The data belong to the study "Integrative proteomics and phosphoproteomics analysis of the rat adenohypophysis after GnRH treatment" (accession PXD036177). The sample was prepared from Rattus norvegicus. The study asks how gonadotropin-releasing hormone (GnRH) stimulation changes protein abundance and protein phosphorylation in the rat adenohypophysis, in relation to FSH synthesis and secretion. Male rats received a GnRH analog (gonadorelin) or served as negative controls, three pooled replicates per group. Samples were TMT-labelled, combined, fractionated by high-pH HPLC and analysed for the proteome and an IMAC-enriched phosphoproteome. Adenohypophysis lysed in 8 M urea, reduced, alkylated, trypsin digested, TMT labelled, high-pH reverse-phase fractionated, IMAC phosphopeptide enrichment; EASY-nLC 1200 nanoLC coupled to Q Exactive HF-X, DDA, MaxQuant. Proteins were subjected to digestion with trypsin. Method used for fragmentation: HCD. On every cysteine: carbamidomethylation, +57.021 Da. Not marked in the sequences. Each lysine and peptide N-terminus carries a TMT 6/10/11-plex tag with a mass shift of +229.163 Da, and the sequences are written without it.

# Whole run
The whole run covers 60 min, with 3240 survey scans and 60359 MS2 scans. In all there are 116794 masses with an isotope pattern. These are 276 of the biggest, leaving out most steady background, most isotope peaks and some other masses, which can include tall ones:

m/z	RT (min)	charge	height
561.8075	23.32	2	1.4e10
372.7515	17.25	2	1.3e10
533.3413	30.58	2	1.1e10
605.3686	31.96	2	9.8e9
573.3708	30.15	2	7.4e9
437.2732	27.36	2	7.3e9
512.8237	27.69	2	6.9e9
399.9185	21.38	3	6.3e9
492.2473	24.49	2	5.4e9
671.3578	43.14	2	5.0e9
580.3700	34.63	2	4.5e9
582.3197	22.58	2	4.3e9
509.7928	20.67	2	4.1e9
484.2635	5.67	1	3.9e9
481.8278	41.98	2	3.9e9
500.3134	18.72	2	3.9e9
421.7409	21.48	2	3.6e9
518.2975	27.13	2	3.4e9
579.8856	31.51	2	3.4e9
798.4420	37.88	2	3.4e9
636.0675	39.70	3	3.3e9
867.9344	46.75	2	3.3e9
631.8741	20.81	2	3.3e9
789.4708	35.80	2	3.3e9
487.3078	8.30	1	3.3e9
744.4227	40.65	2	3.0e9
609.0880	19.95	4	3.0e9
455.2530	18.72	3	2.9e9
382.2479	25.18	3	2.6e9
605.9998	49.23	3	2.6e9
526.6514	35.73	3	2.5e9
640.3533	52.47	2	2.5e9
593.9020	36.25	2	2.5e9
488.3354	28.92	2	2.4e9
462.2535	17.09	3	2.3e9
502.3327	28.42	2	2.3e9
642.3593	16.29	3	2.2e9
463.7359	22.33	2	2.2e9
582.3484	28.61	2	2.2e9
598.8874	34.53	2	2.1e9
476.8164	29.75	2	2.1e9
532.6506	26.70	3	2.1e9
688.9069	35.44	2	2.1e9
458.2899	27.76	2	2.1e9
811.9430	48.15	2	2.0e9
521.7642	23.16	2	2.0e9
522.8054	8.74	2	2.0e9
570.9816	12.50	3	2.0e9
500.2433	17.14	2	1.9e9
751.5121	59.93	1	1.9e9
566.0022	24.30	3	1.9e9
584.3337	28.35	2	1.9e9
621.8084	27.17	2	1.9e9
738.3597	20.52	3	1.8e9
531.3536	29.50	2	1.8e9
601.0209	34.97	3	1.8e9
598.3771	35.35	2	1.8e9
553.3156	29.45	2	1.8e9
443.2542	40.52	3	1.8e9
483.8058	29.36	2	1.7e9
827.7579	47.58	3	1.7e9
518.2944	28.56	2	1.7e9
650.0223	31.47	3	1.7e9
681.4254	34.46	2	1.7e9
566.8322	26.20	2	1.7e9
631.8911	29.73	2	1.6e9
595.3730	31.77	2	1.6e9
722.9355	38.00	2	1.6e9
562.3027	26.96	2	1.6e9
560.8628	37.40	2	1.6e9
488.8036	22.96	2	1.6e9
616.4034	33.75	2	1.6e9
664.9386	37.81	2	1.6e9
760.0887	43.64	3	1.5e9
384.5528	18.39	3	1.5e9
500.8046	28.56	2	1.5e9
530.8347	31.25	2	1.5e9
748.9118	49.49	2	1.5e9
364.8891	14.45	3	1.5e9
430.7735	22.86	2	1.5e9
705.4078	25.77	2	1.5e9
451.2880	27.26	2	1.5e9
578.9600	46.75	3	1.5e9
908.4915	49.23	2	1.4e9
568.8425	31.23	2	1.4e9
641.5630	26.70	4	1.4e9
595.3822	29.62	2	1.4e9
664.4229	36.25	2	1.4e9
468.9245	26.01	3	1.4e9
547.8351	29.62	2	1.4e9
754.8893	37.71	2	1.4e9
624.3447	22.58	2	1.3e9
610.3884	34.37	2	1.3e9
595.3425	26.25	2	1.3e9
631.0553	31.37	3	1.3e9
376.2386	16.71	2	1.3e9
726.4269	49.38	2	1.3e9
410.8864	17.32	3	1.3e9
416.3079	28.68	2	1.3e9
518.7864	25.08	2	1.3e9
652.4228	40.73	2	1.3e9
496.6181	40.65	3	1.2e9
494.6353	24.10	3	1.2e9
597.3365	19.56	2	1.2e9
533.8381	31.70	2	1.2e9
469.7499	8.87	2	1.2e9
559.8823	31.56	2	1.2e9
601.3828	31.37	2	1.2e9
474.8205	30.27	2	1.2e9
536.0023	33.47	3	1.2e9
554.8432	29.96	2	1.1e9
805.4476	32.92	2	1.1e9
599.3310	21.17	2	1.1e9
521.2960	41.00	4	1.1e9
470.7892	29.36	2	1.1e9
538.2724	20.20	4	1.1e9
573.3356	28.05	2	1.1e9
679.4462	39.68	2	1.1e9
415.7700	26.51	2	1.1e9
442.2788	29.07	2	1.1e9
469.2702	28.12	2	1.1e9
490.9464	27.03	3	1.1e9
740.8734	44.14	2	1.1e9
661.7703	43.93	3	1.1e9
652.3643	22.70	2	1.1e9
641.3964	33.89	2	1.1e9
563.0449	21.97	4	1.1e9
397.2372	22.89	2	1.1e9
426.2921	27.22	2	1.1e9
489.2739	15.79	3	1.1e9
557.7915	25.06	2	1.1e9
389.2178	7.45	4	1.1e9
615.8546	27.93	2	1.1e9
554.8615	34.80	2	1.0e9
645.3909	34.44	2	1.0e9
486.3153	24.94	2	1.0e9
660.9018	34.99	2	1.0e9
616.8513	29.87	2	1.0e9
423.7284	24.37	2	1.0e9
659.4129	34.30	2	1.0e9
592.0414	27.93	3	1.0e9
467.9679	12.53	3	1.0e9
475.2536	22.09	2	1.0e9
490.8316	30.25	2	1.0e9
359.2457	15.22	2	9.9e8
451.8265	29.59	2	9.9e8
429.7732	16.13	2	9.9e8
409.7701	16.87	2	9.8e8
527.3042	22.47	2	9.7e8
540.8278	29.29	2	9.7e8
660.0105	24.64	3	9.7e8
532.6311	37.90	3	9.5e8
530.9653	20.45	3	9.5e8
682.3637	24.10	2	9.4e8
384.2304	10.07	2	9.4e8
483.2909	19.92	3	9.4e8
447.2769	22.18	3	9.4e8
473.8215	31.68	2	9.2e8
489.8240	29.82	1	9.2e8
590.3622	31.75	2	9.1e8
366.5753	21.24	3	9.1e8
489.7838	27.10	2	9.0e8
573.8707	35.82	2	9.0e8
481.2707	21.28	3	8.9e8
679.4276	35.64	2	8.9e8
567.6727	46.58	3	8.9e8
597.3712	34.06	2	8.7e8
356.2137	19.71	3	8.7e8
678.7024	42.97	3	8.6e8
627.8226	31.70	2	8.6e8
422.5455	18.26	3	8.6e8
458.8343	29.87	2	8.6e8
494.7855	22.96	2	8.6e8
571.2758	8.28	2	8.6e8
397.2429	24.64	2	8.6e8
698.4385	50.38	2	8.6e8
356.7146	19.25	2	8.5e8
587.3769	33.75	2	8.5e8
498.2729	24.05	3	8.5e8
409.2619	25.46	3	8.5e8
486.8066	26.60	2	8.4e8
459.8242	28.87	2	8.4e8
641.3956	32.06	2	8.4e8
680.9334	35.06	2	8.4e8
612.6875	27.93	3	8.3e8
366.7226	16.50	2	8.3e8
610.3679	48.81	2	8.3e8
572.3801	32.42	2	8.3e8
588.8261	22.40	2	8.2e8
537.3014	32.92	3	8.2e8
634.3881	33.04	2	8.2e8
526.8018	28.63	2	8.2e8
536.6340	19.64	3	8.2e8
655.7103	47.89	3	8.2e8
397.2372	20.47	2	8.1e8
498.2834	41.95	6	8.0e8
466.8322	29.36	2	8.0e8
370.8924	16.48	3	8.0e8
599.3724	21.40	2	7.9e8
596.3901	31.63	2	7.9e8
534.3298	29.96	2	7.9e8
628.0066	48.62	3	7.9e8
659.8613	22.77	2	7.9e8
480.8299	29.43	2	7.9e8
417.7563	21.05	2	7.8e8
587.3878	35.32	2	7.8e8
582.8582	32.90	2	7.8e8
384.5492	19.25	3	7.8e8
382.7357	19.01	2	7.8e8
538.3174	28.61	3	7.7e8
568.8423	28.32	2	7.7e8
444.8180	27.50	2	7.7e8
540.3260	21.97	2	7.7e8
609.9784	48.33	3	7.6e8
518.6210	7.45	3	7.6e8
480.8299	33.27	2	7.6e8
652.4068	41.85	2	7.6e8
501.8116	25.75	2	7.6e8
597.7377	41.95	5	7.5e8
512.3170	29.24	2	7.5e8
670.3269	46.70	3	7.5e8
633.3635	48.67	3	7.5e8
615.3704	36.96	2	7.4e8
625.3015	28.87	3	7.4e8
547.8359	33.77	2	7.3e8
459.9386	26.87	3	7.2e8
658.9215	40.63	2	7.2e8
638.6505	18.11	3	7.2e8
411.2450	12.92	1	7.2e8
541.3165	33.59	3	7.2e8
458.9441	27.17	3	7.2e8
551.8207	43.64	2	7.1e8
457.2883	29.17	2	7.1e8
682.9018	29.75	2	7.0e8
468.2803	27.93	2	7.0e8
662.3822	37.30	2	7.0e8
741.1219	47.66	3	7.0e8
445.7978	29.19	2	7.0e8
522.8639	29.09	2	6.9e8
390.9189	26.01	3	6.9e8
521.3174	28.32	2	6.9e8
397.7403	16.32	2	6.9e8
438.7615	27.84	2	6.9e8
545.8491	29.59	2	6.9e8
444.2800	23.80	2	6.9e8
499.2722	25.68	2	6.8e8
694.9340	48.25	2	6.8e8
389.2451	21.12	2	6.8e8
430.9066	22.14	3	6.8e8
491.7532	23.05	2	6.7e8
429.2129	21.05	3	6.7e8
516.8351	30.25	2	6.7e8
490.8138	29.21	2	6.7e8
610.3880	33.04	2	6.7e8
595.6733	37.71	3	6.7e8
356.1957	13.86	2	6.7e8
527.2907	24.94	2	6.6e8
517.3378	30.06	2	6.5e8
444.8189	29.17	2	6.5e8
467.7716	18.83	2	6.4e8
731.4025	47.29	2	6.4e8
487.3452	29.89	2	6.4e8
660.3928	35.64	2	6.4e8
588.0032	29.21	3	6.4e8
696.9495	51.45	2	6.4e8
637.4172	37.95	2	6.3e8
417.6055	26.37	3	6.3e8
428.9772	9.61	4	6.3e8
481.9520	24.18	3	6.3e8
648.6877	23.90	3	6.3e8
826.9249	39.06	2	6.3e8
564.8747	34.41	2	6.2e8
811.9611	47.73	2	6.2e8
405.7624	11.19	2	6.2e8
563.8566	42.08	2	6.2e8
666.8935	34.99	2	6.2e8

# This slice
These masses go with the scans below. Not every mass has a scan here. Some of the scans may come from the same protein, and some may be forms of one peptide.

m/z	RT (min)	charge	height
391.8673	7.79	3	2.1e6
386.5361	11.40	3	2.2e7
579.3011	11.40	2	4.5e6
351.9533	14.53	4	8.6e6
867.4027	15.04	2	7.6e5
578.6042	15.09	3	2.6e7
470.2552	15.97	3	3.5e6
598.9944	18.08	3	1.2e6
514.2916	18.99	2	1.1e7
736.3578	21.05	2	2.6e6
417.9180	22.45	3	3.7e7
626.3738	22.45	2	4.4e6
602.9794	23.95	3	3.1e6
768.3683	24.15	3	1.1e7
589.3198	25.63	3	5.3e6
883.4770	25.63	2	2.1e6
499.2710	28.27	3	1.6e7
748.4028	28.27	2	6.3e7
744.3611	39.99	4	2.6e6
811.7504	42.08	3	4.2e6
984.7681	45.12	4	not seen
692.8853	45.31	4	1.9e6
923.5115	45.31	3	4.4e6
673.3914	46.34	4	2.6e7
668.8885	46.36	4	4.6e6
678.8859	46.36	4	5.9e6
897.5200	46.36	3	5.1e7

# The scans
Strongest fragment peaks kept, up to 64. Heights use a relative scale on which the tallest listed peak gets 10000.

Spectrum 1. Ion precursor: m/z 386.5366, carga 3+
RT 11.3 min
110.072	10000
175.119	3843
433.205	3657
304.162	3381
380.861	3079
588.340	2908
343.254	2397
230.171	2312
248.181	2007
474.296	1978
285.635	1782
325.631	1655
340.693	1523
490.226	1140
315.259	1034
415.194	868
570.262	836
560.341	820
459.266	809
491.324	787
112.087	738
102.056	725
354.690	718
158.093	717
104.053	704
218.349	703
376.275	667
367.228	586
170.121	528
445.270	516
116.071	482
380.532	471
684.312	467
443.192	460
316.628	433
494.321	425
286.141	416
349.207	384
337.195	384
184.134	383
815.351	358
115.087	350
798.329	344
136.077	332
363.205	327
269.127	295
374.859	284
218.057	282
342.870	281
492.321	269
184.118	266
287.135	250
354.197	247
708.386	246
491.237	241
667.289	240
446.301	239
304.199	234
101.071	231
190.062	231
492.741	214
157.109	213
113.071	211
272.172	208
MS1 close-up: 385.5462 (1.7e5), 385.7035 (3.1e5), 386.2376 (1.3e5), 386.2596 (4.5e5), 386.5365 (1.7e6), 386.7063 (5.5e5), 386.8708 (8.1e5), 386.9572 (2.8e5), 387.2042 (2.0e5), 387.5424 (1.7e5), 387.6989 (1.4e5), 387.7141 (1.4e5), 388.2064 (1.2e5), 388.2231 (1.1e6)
Likeliest peptide: IMNHEER (99%)
Peak labels: immonium H (110.072); y1 (175.119); y3 (433.205); y2 (304.162); parent-17^3 (380.861); b3 (588.340); b1 (343.254); cleaved tag (230.171); b2 (474.296); y4^2 (285.635); a1 (315.259); y3-18 (415.194); y4 (570.262); a3 (560.341); immonium R-17 (112.087); immonium E (102.056); b4-17^2 (354.690); y1-17 (158.093); immonium M (104.053); parent-18^3 (380.532); y5 (684.312); y6 (815.351); y6-17 (798.329); b4^2 (363.205); y2-17 (287.135); b4-18^2 (354.197); y5-17 (667.289); a2 (446.301); y1-18 (157.109)

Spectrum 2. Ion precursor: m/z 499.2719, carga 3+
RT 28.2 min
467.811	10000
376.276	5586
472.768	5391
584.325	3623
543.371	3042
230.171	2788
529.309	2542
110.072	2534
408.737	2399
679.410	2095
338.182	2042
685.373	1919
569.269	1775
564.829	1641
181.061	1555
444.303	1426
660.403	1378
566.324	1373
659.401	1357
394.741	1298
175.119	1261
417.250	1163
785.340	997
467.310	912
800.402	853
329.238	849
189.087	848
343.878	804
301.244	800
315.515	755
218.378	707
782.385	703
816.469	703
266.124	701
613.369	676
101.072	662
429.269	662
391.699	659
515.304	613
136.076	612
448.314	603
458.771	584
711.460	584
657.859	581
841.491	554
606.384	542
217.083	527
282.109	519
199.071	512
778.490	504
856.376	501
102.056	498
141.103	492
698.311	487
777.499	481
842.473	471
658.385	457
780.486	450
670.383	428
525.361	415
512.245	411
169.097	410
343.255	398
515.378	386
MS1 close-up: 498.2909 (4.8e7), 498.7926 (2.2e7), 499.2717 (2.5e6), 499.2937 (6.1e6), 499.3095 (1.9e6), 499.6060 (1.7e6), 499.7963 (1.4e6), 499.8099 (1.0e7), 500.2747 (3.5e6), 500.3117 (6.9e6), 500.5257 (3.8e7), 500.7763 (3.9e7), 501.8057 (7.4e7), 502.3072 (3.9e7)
Likeliest peptide: ITVPASEGSSYR (99%)
Peak labels: b3 (543.371); cleaved tag (230.171); y2 (338.182); y5 (569.269); b2 (444.303); y1 (175.119); y7 (785.340); immonium Y (136.076); b5 (711.460); y8 (856.376); immonium E (102.056); y6 (698.311); b6-18 (780.486); b3-18 (525.361); y4 (512.245); b1 (343.255); a3 (515.378)

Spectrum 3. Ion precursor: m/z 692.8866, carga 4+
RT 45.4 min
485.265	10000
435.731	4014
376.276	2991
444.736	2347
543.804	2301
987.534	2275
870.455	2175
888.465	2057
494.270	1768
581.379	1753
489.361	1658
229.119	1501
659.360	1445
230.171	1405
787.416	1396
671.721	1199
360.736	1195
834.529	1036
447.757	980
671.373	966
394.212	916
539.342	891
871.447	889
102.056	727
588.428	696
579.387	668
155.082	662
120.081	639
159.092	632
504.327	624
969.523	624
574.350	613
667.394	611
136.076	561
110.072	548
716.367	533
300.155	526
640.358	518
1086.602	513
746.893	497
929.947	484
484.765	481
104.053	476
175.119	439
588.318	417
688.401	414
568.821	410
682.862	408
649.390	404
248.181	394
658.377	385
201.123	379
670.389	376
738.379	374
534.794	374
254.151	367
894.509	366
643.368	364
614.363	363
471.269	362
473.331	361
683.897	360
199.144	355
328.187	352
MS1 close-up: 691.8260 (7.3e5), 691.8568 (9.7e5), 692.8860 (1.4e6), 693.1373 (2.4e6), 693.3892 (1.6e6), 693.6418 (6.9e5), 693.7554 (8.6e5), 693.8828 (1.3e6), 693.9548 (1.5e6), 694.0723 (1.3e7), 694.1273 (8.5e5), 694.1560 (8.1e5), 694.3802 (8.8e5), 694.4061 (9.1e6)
Likeliest peptide: NKPYVSWPSSGGSEPGVPVPLR (60%); other (40%)
Peak labels: y5 (581.379); cleaved tag (230.171); y8 (834.529); immonium E (102.056); immonium W (159.092); b6^2 (574.350); b7^2 (667.394); immonium Y (136.076); y1 (175.119); b7-18^2 (658.377)

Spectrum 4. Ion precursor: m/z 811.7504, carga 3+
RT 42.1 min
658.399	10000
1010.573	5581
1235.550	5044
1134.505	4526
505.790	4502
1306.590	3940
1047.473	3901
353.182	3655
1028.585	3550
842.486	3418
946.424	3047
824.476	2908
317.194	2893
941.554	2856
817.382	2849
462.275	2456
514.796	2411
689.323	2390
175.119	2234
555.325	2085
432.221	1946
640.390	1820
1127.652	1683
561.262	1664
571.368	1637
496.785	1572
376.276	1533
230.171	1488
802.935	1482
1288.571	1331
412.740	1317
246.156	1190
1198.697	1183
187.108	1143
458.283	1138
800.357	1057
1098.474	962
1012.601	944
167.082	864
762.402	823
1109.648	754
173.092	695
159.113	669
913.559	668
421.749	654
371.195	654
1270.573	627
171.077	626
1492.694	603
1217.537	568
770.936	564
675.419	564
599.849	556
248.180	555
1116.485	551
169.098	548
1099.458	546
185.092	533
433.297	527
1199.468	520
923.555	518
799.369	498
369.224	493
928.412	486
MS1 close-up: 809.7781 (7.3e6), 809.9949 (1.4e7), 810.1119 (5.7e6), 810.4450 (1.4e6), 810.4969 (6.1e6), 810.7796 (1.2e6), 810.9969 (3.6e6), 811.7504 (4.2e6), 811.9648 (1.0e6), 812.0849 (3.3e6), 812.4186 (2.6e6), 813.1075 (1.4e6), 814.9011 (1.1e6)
Likeliest peptide: LDLSPSVSVATSTEQQEDAAR (99%)
Peak labels: b4 (658.399); b8-18 (1010.573); y11 (1235.550); y10 (1134.505); y12 (1306.590); y9 (1047.473); b8 (1028.585); b6 (842.486); y8 (946.424); b6-18 (824.476); y3 (317.194); b7 (941.554); y7 (817.382); y6 (689.323); y1 (175.119); y4 (432.221); b4-18 (640.390); b9 (1127.652); y5 (561.262); b3 (571.368); cleaved tag (230.171); y12-18 (1288.571); y2 (246.156); b10 (1198.697); internal-SV (187.108); b2 (458.283); y7-17 (800.357); internal-SP-18 (167.082); b9-18 (1109.648); internal-AT (173.092); internal-SV-28 (159.113); a7 (913.559); internal-SPSV (371.195); y14 (1492.694); y11-18 (1217.537); y10-18 (1116.485); internal-SV-18 (169.098); internal-SP (185.092); y7-18 (799.369); y8-18 (928.412)

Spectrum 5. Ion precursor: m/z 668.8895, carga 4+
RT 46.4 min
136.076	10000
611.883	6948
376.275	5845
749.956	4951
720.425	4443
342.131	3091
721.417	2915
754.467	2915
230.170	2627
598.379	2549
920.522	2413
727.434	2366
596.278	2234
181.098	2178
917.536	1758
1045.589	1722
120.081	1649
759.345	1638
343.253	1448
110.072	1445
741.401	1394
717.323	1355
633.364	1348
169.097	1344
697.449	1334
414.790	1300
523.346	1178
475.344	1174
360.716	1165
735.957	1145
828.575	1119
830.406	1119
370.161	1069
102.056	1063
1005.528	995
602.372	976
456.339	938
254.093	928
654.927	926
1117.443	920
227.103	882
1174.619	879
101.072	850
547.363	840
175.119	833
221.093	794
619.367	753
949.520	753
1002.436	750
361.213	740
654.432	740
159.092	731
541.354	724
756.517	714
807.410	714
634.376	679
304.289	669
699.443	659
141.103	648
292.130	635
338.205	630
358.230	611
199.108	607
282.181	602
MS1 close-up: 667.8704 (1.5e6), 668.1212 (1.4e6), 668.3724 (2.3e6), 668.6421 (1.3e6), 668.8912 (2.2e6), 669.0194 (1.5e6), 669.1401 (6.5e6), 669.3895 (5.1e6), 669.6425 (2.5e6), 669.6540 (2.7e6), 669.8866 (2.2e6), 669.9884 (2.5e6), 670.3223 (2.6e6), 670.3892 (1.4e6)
Likeliest peptide: QLKPPAELYPEDINT[Dehydrated]FK (85%); other (15%)
Peak labels: immonium Y (136.076); b7^2 (611.883); y1 (376.275); b9^2 (749.956); y4 (720.425); internal-PED (342.131); cleaved tag (230.170); b12^2 (920.522); immonium F (120.081); internal-PA (169.097); b3^2 (414.790); y2 (523.346); y4^2 (360.716); b3 (828.575); immonium E (102.056); internal-PE (227.103); y8 (1174.619); immonium Q (101.072); b6^2 (547.363); internal-PA-28 (141.103); b1 (358.230); internal-PE-28 (199.108)

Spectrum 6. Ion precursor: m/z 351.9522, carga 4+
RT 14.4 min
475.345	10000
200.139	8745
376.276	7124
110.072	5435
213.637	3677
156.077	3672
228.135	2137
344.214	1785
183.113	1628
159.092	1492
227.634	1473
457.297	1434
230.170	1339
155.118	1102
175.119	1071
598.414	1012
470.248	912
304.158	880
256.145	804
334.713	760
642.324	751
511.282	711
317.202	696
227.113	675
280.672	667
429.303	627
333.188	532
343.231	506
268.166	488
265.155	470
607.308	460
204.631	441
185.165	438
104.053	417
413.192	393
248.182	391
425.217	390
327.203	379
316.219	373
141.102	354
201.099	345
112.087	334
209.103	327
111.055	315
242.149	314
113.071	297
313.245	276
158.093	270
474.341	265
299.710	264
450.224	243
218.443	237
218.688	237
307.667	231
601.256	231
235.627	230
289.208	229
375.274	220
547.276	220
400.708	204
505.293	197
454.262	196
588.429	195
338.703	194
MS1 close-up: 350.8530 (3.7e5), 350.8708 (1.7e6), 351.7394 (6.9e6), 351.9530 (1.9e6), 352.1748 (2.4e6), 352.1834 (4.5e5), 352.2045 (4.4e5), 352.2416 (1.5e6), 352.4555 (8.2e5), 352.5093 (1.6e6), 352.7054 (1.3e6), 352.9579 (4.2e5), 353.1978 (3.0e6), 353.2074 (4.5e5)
Likeliest peptide: NIVLEHHASR (65%); other (35%)
Peak labels: immonium H (110.072); b1 (344.214); b2 (457.297); cleaved tag (230.170); y1 (175.119); y4 (470.248); y5^2 (304.158); y4-17^2 (227.113); a2 (429.303); y3 (333.188); y5 (607.308); y7^2 (425.217); a1 (316.219); immonium R-17 (112.087); y1-17 (158.093); y4^2 (235.627)

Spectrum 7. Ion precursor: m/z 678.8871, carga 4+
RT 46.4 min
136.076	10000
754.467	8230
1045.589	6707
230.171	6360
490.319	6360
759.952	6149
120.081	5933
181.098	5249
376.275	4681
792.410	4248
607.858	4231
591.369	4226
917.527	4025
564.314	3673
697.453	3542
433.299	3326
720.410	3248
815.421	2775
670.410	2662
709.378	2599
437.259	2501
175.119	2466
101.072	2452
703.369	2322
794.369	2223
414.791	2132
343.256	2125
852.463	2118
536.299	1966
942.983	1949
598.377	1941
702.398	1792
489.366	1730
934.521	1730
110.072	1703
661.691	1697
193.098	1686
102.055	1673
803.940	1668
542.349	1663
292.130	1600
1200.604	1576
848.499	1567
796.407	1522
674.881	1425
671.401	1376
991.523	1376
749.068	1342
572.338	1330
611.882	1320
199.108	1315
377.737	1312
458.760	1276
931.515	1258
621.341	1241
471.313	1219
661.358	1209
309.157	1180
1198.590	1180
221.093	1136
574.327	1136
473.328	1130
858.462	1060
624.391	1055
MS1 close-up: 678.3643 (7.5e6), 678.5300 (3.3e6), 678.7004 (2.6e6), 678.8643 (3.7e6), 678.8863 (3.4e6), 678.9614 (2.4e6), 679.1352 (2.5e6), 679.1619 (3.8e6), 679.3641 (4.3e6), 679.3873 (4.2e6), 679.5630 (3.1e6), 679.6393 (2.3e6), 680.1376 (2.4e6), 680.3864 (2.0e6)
Likeliest peptide: QLKPPAELYPEDINTFK plus a sodium ion in place of a proton (+21.982 Da), site not determined (40%); other (60%)
Peak labels: immonium Y (136.076); cleaved tag (230.171); immonium F (120.081); y1 (376.275); immonium Q (101.072); b3^2 (414.791); y14^2 (942.983); immonium E (102.055); b7^2 (611.882); b12^2 (931.515); b2 (471.313); y3 (624.391)

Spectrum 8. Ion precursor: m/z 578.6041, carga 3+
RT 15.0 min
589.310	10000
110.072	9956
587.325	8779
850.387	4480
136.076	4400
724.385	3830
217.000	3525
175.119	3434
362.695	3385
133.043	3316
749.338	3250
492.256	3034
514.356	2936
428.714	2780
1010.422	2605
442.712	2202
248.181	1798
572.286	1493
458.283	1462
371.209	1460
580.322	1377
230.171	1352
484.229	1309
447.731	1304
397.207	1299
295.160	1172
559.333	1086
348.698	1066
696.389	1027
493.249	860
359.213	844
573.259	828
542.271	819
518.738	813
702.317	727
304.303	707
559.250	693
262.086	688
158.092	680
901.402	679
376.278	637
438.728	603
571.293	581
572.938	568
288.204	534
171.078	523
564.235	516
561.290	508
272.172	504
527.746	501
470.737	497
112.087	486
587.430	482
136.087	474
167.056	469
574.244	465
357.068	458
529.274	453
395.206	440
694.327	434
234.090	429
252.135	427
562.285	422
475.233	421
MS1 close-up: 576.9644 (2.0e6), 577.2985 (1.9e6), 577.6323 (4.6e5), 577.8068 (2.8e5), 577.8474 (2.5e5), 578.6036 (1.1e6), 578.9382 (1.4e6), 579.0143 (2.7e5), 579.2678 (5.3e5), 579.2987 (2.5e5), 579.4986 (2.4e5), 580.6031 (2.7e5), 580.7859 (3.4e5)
Likeliest peptide: EVEHCTCPPGYR (99%)
Peak labels: y5 (589.310); immonium H (110.072); b3 (587.325); y7 (850.387); immonium Y (136.076); b4 (724.385); y1 (175.119); b4^2 (362.695); immonium C(cam) (133.043); y6 (749.338); y4 (492.256); y8 (1010.422); b5^2 (442.712); y5-17 (572.286); b2 (458.283); cleaved tag (230.171); b6-18^2 (484.229); y5^2 (295.160); a3 (559.333); a4 (696.389); b1 (359.213); internal-CT (262.086); y1-17 (158.092); immonium R-17 (112.087); y9^2 (574.244); y3 (395.206); internal-CT-28 (234.090); internal-PPG (252.135); y4-17 (475.233)

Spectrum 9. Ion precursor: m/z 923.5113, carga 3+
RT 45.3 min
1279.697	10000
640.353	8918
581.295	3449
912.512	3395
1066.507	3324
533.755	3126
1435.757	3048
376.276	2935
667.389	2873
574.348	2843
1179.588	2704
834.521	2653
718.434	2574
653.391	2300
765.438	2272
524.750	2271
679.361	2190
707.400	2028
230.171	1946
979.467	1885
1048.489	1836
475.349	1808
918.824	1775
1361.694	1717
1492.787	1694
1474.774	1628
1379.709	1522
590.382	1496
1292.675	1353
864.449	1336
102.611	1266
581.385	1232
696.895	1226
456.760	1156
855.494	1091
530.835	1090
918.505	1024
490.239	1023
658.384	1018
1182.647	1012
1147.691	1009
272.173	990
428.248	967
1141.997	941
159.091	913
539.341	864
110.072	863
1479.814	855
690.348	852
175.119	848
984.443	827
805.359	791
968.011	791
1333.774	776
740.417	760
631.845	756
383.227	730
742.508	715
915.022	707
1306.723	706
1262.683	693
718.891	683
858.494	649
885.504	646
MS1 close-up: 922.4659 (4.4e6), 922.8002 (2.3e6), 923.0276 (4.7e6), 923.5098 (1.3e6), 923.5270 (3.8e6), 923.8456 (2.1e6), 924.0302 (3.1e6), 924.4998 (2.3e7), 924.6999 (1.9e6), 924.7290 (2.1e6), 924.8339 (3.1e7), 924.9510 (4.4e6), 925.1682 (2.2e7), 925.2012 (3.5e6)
Likeliest peptide: NKPYVSWPSSGGSEPGVPVPLR (90%)
Peak labels: y15 (1435.757); b7^2 (667.389); b6^2 (574.348); y8 (834.521); b8-17^2 (707.400); cleaved tag (230.171); y5 (581.385); b5^2 (530.835); b7-18^2 (658.384); b6 (1147.691); immonium W (159.091); y1 (175.119); b14^2 (968.011); b7 (1333.774)

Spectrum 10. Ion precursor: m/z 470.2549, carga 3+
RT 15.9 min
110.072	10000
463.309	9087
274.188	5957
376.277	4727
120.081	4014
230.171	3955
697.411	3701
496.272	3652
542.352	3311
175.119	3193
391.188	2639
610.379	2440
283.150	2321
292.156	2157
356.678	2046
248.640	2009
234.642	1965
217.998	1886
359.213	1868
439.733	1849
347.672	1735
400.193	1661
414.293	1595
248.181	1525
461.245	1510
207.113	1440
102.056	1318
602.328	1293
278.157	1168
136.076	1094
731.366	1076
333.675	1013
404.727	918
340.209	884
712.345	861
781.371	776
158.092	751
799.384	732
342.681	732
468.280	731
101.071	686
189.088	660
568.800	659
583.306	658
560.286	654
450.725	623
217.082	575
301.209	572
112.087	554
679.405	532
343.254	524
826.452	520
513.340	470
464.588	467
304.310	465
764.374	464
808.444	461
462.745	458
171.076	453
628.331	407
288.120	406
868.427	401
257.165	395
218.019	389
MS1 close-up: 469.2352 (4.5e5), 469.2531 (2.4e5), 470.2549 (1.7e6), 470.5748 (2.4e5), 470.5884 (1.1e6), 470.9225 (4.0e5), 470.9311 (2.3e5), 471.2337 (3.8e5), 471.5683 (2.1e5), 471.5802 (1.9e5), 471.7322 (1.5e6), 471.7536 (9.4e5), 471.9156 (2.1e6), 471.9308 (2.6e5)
Likeliest peptide: EHSESFSK (99%)
Peak labels: immonium H (110.072); y2 (463.309); y1 (376.277); immonium F (120.081); cleaved tag (230.171); y4 (697.411); b2 (496.272); b5-18^2 (391.188); y3 (610.379); b3-18^2 (283.150); b3^2 (292.156); b4^2 (356.678); b2^2 (248.640); b1 (359.213); b4-18^2 (347.672); b5^2 (400.193); immonium E (102.056); y5-18^2 (404.727); b4 (712.345); b5-18 (781.371); b5 (799.384); a2 (468.280); internal-SE-28 (189.088); b3 (583.306); internal-SE (217.082); y4-18 (679.405); y5 (826.452); y5-18 (808.444)

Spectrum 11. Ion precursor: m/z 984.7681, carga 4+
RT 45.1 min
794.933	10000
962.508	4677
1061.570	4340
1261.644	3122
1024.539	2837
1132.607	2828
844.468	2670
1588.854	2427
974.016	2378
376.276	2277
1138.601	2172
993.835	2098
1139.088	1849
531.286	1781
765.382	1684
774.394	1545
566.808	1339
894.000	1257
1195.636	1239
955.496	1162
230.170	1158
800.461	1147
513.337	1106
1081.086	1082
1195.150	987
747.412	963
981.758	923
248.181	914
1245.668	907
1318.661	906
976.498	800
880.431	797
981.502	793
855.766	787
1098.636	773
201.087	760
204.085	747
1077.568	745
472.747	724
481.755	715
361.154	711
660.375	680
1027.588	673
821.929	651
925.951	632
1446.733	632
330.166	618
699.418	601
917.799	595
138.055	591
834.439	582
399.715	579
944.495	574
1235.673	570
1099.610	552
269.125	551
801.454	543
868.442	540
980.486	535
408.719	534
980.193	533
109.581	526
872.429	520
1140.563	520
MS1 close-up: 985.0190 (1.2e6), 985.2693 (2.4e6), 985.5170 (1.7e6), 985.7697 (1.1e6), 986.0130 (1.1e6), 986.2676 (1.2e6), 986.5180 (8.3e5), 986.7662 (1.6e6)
Likeliest peptide: IETSSSQVAEGQTLDLTCVVPGQAHAQVTWHK (99%)
Peak labels: y12^2 (794.933); b7 (962.508); b8 (1061.570); b10 (1261.644); y16^2 (1024.539); b9 (1132.607); y13^2 (844.468); y12 (1588.854); y15^2 (974.016); y1 (376.276); y18^2 (1138.601); y14^2 (894.000); cleaved tag (230.170); y4 (800.461); y2 (513.337); y17^2 (1081.086); y19^2 (1195.150); b5 (747.412); y20^2 (1245.668); b11 (1318.661); y7 (1098.636); internal-AE (201.087); internal-TCV (361.154); b4 (660.375); y6 (1027.588); b12 (1446.733); internal-TLD (330.166); y3 (699.418); b6 (834.439); b7-18 (944.495); y8 (1235.673)

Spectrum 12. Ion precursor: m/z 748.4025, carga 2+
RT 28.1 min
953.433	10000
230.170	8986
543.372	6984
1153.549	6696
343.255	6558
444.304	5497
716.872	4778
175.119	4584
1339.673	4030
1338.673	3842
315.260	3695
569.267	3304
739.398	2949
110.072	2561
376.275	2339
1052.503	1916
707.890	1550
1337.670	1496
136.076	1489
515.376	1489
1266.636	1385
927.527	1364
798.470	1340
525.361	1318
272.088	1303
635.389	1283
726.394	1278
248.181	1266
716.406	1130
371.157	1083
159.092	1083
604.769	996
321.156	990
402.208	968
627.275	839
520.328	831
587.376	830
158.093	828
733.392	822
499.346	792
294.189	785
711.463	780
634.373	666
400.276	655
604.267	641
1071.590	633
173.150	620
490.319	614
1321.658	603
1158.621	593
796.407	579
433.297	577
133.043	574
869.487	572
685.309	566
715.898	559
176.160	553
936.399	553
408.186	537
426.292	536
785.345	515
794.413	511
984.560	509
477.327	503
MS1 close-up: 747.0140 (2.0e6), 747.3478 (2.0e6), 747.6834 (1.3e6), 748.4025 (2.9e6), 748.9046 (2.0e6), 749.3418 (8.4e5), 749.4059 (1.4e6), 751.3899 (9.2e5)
The same neutral mass as scan 2, at another charge and at about the same time. Recurring here: that scan's b1, b2, b3, b5, y1, y5 and y7.
Likeliest peptide: ITVPASEGSSYR (99%)
Peak labels: y9 (953.433); cleaved tag (230.170); b3 (543.372); y11 (1153.549); b1 (343.255); b2 (444.304); y1 (175.119); a1 (315.260); y5 (569.267); parent-18^2 (739.398); y10 (1052.503); immonium Y (136.076); a3 (515.376); b3-18 (525.361); y2-17 (321.156); y1-17 (158.093); b5 (711.463); b9 (1071.590); b10 (1158.621); y9-17 (936.399); y3-17 (408.186); b2-18 (426.292); y7 (785.345); b8 (984.560)

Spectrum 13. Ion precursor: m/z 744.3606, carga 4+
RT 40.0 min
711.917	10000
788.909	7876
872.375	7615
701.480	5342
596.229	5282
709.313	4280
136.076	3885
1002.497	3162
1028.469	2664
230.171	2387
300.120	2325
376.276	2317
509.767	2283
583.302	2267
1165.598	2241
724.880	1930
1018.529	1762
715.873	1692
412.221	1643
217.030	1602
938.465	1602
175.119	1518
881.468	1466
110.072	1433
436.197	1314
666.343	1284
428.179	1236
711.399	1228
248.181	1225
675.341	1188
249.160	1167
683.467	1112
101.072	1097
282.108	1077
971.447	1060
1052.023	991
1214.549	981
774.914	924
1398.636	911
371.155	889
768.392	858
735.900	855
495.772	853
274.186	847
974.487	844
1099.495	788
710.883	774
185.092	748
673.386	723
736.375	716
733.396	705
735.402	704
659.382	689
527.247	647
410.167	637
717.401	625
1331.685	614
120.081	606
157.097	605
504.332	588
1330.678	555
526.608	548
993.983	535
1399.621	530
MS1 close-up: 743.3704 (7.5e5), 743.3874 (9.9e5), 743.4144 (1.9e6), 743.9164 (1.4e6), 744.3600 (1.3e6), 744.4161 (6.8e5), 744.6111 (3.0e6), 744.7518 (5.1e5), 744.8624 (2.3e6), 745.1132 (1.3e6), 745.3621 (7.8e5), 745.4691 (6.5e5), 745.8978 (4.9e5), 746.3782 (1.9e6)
Likeliest peptide: HQGSELHFPSVQPSDAGVYICTCR (99%)
Peak labels: b12^2 (788.909); y6 (872.375); y4 (596.229); y5 (709.313); immonium Y (136.076); b17^2 (1002.497); y8 (1028.469); cleaved tag (230.171); internal-PSD (300.120); b7^2 (509.767); b8^2 (583.302); b8 (1165.598); b11^2 (724.880); b7 (1018.529); b11-18^2 (715.873); internal-PSVQ (412.221); b15^2 (938.465); y1 (175.119); b6 (881.468); immonium H (110.072); y3 (436.197); b10-18^2 (666.343); y6-17^2 (428.179); b10^2 (675.341); immonium Q (101.072); internal-PSD-18 (282.108); y7 (971.447); b18^2 (1052.023); internal-PSDA (371.155); b5 (768.392); y9 (1099.495); internal-PS (185.092); internal-PSDAGV (527.247); b10-18 (1331.685); immonium F (120.081); internal-GV (157.097); b17-17^2 (993.983)

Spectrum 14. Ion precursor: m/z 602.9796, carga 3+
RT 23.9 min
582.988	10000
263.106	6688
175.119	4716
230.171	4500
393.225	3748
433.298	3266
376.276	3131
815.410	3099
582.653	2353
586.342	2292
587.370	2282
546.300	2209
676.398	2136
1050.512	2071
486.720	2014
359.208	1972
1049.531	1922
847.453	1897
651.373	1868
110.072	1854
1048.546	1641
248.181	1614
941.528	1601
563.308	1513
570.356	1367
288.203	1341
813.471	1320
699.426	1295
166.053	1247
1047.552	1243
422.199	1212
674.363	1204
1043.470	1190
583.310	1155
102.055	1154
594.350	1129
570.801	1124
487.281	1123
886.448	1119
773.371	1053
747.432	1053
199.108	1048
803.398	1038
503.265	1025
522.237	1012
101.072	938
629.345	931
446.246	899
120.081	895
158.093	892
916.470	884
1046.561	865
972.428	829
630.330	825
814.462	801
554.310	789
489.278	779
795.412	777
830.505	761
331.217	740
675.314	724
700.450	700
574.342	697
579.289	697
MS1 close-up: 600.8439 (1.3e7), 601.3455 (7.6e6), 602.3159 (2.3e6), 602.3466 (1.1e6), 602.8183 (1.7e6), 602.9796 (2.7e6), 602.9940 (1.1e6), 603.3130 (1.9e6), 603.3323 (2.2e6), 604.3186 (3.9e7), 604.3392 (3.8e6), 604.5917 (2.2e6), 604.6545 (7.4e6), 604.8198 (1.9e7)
Likeliest peptide: HSEMEEAIGAM[Oxidation]K (90%)
Peak labels: cleaved tag (230.171); y1 (376.276); y4-64 (587.370); b6^2 (486.720); y4 (651.373); immonium H (110.072); b5^2 (422.199); b7 (1043.470); b3 (583.310); immonium E (102.055); y3 (594.350); y5-17 (747.432); b7^2 (522.237); b6 (972.428)

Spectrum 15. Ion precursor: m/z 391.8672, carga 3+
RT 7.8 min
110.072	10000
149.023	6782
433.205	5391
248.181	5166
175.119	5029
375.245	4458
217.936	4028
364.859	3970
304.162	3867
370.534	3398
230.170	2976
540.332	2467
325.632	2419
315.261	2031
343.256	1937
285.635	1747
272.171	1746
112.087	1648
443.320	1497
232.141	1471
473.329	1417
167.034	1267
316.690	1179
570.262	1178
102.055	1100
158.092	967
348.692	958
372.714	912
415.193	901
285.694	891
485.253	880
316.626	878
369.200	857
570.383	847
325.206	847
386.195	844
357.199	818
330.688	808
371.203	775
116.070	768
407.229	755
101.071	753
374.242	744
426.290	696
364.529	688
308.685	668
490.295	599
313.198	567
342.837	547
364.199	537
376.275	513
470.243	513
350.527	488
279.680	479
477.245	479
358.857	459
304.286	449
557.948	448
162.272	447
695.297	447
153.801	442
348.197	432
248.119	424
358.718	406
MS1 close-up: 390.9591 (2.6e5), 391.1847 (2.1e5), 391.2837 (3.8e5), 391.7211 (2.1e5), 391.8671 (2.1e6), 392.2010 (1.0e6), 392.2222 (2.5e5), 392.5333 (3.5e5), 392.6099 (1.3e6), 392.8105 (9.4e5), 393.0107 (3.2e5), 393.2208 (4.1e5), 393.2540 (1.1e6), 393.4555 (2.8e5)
Against scan 1, this peptide measures about 15.99 Da heavier. Recurring here: that scan's b1, y1, y2, y3, y4 and y4^2. Moved by the same mass, divided by the ion's charge: that scan's b2 to 490.295, b4^2 to 371.203.
Likeliest peptide: IM[Oxidation]NHEER (99%)
Peak labels: immonium H (110.072); y3 (433.205); y1 (175.119); y2 (304.162); parent-64^3 (370.534); cleaved tag (230.170); b3-64 (540.332); a1 (315.261); b1 (343.256); y4^2 (285.635); immonium R-17 (112.087); y4 (570.262); immonium E (102.055); y1-17 (158.092); y3-18 (415.193); parent-17^3 (386.195); b4^2 (371.203); b2-64 (426.290); b2 (490.295)

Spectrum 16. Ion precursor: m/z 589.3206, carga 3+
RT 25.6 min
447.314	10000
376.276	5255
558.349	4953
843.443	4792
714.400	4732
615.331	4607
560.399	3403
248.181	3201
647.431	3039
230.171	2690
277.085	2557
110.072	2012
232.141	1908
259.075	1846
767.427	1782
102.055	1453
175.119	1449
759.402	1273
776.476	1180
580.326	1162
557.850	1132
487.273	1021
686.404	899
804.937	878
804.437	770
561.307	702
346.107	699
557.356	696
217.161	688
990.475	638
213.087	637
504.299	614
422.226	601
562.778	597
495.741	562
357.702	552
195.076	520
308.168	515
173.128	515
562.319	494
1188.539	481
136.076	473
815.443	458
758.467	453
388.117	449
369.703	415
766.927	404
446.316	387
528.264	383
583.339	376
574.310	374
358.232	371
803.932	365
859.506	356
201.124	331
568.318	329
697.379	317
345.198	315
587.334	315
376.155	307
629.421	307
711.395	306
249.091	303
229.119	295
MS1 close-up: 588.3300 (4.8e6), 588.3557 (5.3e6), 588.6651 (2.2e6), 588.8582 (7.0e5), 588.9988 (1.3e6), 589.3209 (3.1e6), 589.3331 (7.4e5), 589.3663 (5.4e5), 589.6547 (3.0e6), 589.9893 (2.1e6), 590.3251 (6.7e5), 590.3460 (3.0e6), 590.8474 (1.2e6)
Likeliest peptide: QEQVEM[Oxidation]ESLAK (99%)
Peak labels: y2 (447.314); y1 (376.276); b5 (843.443); b4 (714.400); b3 (615.331); y3 (560.399); y4 (647.431); cleaved tag (230.171); internal-EM[Oxidation] (277.085); internal-EM[Oxidation]-18 (259.075); immonium E (102.055); y5 (776.476); b2 (487.273); a4 (686.404); b6 (990.475); internal-SL-28 (173.128); b8-18 (1188.539); a5 (815.443); y5-18 (758.467); b1 (358.232); y6-64 (859.506); internal-SL (201.124); b4-17 (697.379); a3 (587.334); internal-VEM[Oxidation] (376.155); y4-18 (629.421); internal-EM[Oxidation]-28 (249.091); internal-VE (229.119)

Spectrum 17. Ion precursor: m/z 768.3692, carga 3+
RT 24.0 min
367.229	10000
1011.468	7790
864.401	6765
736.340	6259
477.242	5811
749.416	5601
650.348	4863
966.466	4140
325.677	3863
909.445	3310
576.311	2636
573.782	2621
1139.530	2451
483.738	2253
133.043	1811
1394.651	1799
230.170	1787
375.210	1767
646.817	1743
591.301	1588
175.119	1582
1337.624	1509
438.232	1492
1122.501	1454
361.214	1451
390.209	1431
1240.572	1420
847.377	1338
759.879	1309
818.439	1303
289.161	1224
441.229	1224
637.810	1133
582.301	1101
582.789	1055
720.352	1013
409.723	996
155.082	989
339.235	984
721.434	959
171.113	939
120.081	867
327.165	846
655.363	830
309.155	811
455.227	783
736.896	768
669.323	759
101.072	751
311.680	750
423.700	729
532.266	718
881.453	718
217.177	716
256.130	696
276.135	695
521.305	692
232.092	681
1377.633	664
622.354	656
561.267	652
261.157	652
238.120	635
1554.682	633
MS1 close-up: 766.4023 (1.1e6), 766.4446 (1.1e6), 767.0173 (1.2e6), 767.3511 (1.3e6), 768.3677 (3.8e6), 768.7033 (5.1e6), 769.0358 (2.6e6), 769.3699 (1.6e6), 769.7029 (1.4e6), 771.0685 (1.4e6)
Likeliest peptide: HPGEVCGPTQFQCVSTNR (99%)
Peak labels: b1 (367.229); y8 (1011.468); y7 (864.401); y6 (736.340); y4 (477.242); b5 (749.416); b4 (650.348); b7 (966.466); b4^2 (325.677); b6 (909.445); y5 (576.311); b9-18^2 (573.782); y9 (1139.530); b7^2 (483.738); immonium C(cam) (133.043); y12 (1394.651); cleaved tag (230.170); b5^2 (375.210); b10^2 (646.817); y1 (175.119); y11 (1337.624); y9-17 (1122.501); y3 (390.209); y10 (1240.572); y7-17 (847.377); y2 (289.161); b10-18^2 (637.810); b9^2 (582.789); b11^2 (720.352); internal-PG (155.082); a1 (339.235); immonium F (120.081); internal-PTQ (327.165); internal-PTQ-18 (309.155); b6^2 (455.227); y11^2 (669.323); immonium Q (101.072); y7-18^2 (423.700); b8^2 (532.266); a6 (881.453); internal-GPT (256.130); internal-QF (276.135); b3 (521.305); y12-17 (1377.633); a4 (622.354); y9-18^2 (561.267); b3^2 (261.157); internal-GPT-18 (238.120); y13 (1554.682)

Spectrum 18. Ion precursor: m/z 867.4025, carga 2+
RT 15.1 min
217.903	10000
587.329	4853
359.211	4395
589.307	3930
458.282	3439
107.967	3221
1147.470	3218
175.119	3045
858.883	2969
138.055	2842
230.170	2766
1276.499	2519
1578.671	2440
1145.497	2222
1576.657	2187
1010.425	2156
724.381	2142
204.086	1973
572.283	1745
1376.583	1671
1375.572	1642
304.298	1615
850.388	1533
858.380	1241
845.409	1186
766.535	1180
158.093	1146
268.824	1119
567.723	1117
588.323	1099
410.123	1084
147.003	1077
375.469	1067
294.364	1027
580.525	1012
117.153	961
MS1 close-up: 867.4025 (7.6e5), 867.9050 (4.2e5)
Same neutral mass as scan 8, at another charge and at about the same time. Recurring here: scan 8's b1, b2, b3, b4, y1, y5, y7 and y8.
Likeliest peptide: EVEHCTCPPGYR (99%)
Peak labels: b3 (587.329); b1 (359.211); y5 (589.307); b2 (458.282); y9 (1147.470); y1 (175.119); parent-17^2 (858.883); cleaved tag (230.170); y10 (1276.499); b7 (1145.497); y8 (1010.425); b4 (724.381); y5-17 (572.283); y11+i (1376.583); y11 (1375.572); y7 (850.388); parent-18^2 (858.380); y1-17 (158.093)

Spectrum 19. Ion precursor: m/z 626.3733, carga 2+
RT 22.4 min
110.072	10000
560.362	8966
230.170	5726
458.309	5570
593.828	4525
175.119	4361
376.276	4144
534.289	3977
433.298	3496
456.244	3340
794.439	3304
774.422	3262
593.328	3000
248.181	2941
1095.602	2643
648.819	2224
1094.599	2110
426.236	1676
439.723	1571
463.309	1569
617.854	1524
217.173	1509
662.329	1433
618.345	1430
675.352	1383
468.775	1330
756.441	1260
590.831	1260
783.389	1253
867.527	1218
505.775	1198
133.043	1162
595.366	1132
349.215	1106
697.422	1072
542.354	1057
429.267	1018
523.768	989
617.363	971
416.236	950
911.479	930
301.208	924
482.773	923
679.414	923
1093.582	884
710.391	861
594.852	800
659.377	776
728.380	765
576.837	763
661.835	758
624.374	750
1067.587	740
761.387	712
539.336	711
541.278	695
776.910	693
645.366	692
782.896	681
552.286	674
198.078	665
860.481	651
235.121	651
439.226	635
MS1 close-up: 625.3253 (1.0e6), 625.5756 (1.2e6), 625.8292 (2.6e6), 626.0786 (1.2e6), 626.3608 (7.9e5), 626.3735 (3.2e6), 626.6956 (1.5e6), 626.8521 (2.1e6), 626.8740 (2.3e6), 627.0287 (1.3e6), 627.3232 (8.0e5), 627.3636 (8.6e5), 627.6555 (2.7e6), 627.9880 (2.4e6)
Likeliest peptide: AQIHN[Deamidated]GILR (99%)
Peak labels: immonium H (110.072); cleaved tag (230.170); y4 (458.309); y1 (175.119); b5 (794.439); b6^2 (426.236); parent-17^2 (617.854); b3 (542.354); b2 (429.267); parent-18^2 (617.363); b1 (301.208); b7^2 (482.773); b4 (679.414); y6 (710.391)

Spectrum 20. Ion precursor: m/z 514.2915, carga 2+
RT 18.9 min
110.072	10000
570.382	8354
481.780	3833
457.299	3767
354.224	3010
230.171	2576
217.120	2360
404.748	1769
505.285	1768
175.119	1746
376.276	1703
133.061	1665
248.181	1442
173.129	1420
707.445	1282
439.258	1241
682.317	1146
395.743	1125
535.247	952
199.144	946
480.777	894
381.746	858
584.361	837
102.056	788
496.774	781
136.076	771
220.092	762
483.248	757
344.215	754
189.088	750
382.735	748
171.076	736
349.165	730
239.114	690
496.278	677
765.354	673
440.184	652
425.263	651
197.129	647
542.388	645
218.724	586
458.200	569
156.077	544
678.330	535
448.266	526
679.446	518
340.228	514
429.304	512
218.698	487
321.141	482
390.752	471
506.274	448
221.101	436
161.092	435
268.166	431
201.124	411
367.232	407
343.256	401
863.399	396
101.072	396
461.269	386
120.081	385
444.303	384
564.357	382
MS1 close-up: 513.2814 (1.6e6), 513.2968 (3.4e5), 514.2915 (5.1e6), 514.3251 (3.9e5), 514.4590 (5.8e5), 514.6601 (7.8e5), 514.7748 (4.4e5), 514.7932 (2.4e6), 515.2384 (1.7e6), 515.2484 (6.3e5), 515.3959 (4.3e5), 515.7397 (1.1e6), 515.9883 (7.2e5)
Likeliest peptide: NLIHTSN (95%)
Peak labels: immonium H (110.072); b3 (570.382); b2 (457.299); b4^2 (354.224); cleaved tag (230.171); b5^2 (404.748); parent-18^2 (505.285); y1 (133.061); b4 (707.445); b6-18^2 (439.258); b5-18^2 (395.743); y2 (220.092); b1 (344.215); internal-TS (189.088); internal-TS-18 (171.076); internal-HT (239.114); a3 (542.388); y4 (458.200); b6^2 (448.266); a4 (679.446); a2 (429.304); y3 (321.141); internal-TS-28 (161.092)

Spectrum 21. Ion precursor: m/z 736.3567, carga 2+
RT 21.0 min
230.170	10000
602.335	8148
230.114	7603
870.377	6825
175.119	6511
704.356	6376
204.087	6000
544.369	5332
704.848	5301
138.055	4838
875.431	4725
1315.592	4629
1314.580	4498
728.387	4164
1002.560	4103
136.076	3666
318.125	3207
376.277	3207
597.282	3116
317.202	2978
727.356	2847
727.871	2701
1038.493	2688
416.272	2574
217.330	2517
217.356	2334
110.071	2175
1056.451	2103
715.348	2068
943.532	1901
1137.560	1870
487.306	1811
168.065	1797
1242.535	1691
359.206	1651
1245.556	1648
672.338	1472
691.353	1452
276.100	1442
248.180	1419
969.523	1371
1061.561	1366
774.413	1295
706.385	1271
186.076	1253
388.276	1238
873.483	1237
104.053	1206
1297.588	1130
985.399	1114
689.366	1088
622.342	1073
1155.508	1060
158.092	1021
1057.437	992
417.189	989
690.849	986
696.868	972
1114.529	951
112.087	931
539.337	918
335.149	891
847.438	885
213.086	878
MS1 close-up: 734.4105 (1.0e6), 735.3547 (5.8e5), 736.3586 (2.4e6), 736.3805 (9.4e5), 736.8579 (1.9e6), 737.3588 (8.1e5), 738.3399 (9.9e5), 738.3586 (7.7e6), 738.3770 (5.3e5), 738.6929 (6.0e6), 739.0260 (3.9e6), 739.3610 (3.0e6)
Likeliest peptide: SVADSGEYVCR (99%)
Peak labels: cleaved tag (230.170); b4 (602.335); y7 (870.377); y1 (175.119); b7 (875.431); immonium Y (136.076); y2-17 (318.125); y4 (597.282); b1 (317.202); parent-18^2 (727.356); b8 (1038.493); b2 (416.272); b9 (1137.560); b3 (487.306); a2 (388.276); b10 (1297.588); y8 (985.399); b5 (689.366); y10 (1155.508); y1-17 (158.092); y3-17 (417.189); immonium R-17 (112.087); y2 (335.149); a7 (847.438)

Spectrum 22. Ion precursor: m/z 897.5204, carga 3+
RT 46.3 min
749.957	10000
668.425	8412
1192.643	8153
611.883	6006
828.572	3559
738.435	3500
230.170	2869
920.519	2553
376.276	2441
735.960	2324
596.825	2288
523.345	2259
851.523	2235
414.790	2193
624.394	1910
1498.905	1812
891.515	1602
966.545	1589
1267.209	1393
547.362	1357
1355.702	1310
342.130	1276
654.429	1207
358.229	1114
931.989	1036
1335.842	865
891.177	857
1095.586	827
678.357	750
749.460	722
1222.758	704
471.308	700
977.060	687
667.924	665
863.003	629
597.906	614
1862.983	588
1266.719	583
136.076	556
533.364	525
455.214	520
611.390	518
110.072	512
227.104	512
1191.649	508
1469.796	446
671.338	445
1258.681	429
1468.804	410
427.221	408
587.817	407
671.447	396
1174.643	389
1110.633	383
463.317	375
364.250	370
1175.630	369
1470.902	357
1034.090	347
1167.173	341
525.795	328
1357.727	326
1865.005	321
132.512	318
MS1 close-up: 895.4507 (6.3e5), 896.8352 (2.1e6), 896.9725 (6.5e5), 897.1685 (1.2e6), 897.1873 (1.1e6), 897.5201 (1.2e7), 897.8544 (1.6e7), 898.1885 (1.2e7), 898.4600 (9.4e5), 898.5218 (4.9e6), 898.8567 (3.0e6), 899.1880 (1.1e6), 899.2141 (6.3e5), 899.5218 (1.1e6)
Relative to scan 5, the neutral mass is about 18.01 Da heavier. Recurring here: that scan's b3, b3^2, b6^2, b7^2, b9^2, b12^2, y1 and y2. Shifted by that mass: that scan's y4 to 738.435, y8 to 1192.643.
Likeliest peptide: QLKPPAELYPEDINTFK (99%)
Peak labels: b9^2 (749.957); b8^2 (668.425); y8 (1192.643); b7^2 (611.883); b3 (828.572); y4 (738.435); cleaved tag (230.170); b12^2 (920.519); y1 (376.276); y8^2 (596.825); y2 (523.345); y5 (851.523); b3^2 (414.790); y3 (624.394); b9 (1498.905); parent-18^3 (891.515); y6 (966.545); b6^2 (547.362); y9 (1355.702); internal-PED (342.130); b1 (358.229); y14^2 (931.989); b8 (1335.842); y7 (1095.586); y9^2 (678.357); b7 (1222.758); b13^2 (977.060); b11^2 (863.003); y14 (1862.983); immonium Y (136.076); internal-PEDI (455.214); internal-PE (227.104); y10+i (1469.796); internal-PPAELY (671.338); y10 (1468.804); y8-18^2 (587.817); y8-18 (1174.643); b4^2 (463.317); a9 (1470.902); b14^2 (1034.090); y16^2 (1167.173)

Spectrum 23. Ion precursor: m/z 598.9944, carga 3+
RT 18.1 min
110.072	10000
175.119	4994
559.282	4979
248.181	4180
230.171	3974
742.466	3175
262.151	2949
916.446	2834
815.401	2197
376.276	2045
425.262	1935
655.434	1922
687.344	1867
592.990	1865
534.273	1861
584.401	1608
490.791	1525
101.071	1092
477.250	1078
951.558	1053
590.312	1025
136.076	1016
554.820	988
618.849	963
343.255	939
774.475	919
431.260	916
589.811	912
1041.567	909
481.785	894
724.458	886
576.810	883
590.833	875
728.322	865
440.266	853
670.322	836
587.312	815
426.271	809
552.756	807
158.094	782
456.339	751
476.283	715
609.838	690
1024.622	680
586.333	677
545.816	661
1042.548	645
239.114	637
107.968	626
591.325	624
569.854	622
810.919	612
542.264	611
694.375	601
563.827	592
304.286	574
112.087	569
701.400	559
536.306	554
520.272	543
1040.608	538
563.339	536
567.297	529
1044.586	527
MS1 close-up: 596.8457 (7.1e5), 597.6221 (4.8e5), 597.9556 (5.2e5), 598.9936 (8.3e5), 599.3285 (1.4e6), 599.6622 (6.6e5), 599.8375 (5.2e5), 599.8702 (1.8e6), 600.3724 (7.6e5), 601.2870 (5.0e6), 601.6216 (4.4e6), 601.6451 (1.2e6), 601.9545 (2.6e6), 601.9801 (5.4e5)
Likeliest peptide: LIQASHTQQPAESR (99%)
Peak labels: immonium H (110.072); y1 (175.119); y5 (559.282); cleaved tag (230.171); b5 (742.466); y2 (262.151); y8 (916.446); y7 (815.401); b4 (655.434); y6 (687.344); parent-18^3 (592.990); b3 (584.401); b7^2 (490.791); immonium Q (101.071); b8^2 (554.820); b9^2 (618.849); b1 (343.255); b6-18^2 (431.260); b7-18^2 (481.785); b5-18 (724.458); b6^2 (440.266); y12^2 (670.322); y1-17 (158.094); b2 (456.339); b9-18^2 (609.838); b8-18^2 (545.816); internal-HT (239.114); b11-17^2 (694.375); immonium R-17 (112.087)

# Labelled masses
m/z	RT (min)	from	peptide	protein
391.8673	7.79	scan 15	IM[Oxidation]NHEER	Cdc42bpb
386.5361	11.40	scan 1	IMNHEER	Cdc42bpb
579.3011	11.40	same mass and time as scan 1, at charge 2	IMNHEER	Cdc42bpb
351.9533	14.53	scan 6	NIVLEHHASR (uncertain)	Hspg2, if the peptide is right
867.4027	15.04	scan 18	EVEHCTCPPGYR	Hspg2
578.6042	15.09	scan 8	EVEHCTCPPGYR	Hspg2
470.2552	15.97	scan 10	EHSESFSK	Cdc42bpb
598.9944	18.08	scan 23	LIQASHTQQPAESR	Hspg2
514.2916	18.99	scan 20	NLIHTSN	Hspg2
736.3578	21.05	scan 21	SVADSGEYVCR	Hspg2
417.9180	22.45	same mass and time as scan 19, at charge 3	AQIHN[Deamidated]GILR	Hspg2
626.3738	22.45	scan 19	AQIHN[Deamidated]GILR	Hspg2
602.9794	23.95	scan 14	HSEMEEAIGAM[Oxidation]K	Cdc42bpb
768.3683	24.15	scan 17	HPGEVCGPTQFQCVSTNR	Hspg2
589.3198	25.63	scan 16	QEQVEM[Oxidation]ESLAK	Immt
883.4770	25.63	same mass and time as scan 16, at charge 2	QEQVEM[Oxidation]ESLAK	Immt
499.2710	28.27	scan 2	ITVPASEGSSYR	Hspg2
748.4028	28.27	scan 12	ITVPASEGSSYR	Hspg2
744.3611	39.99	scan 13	HQGSELHFPSVQPSDAGVYICTCR	Hspg2
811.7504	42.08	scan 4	LDLSPSVSVATSTEQQEDAAR	Cdc42bpb
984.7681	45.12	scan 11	IETSSSQVAEGQTLDLTCVVPGQAHAQVTWHK	Hspg2
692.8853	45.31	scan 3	NKPYVSWPSSGGSEPGVPVPLR (uncertain)	Cdc42bpb, if the peptide is right
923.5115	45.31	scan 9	NKPYVSWPSSGGSEPGVPVPLR	Cdc42bpb
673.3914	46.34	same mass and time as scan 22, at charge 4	QLKPPAELYPEDINTFK	Immt
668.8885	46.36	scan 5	QLKPPAELYPEDINT[Dehydrated]FK	Immt
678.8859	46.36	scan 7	QLKPPAELYPEDINTFK with a sodium ion in place of a proton (+21.982 Da) (unlocalised) (only a guess)	Immt, if the peptide is right
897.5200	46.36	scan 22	QLKPPAELYPEDINTFK	Immt

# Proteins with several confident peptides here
- Scans 1, 4, 9, 10, 14 and 15: 5 peptides of Serine/threonine-protein kinase MRCK beta (Cdc42bpb, Q7TT49). These scans cover residues 293-299, 648-655, 748-759, 981-1001 and 1637-1658 of its 1713 residues. Scan 3 may belong here too.
- Scans 2, 8, 11, 12, 13, 17, 18, 19, 20, 21 and 23: 9 peptides of Heparan sulfate proteoglycan 2 (Hspg2, F1LTJ5). These scans cover residues 379-396, 1104-1117, 1138-1149, 1741-1771, 1926-1934, 2703-2713, 2844-2875 and 3020-3031 of its 4408 residues. Scan 6 may belong here too.
- Scans 5, 16 and 22: 2 peptides of MICOS complex subunit MIC60 (Immt, A6IA90). These scans cover residues 196-206 and 652-668 of its 771 residues. Scan 7 may belong here too.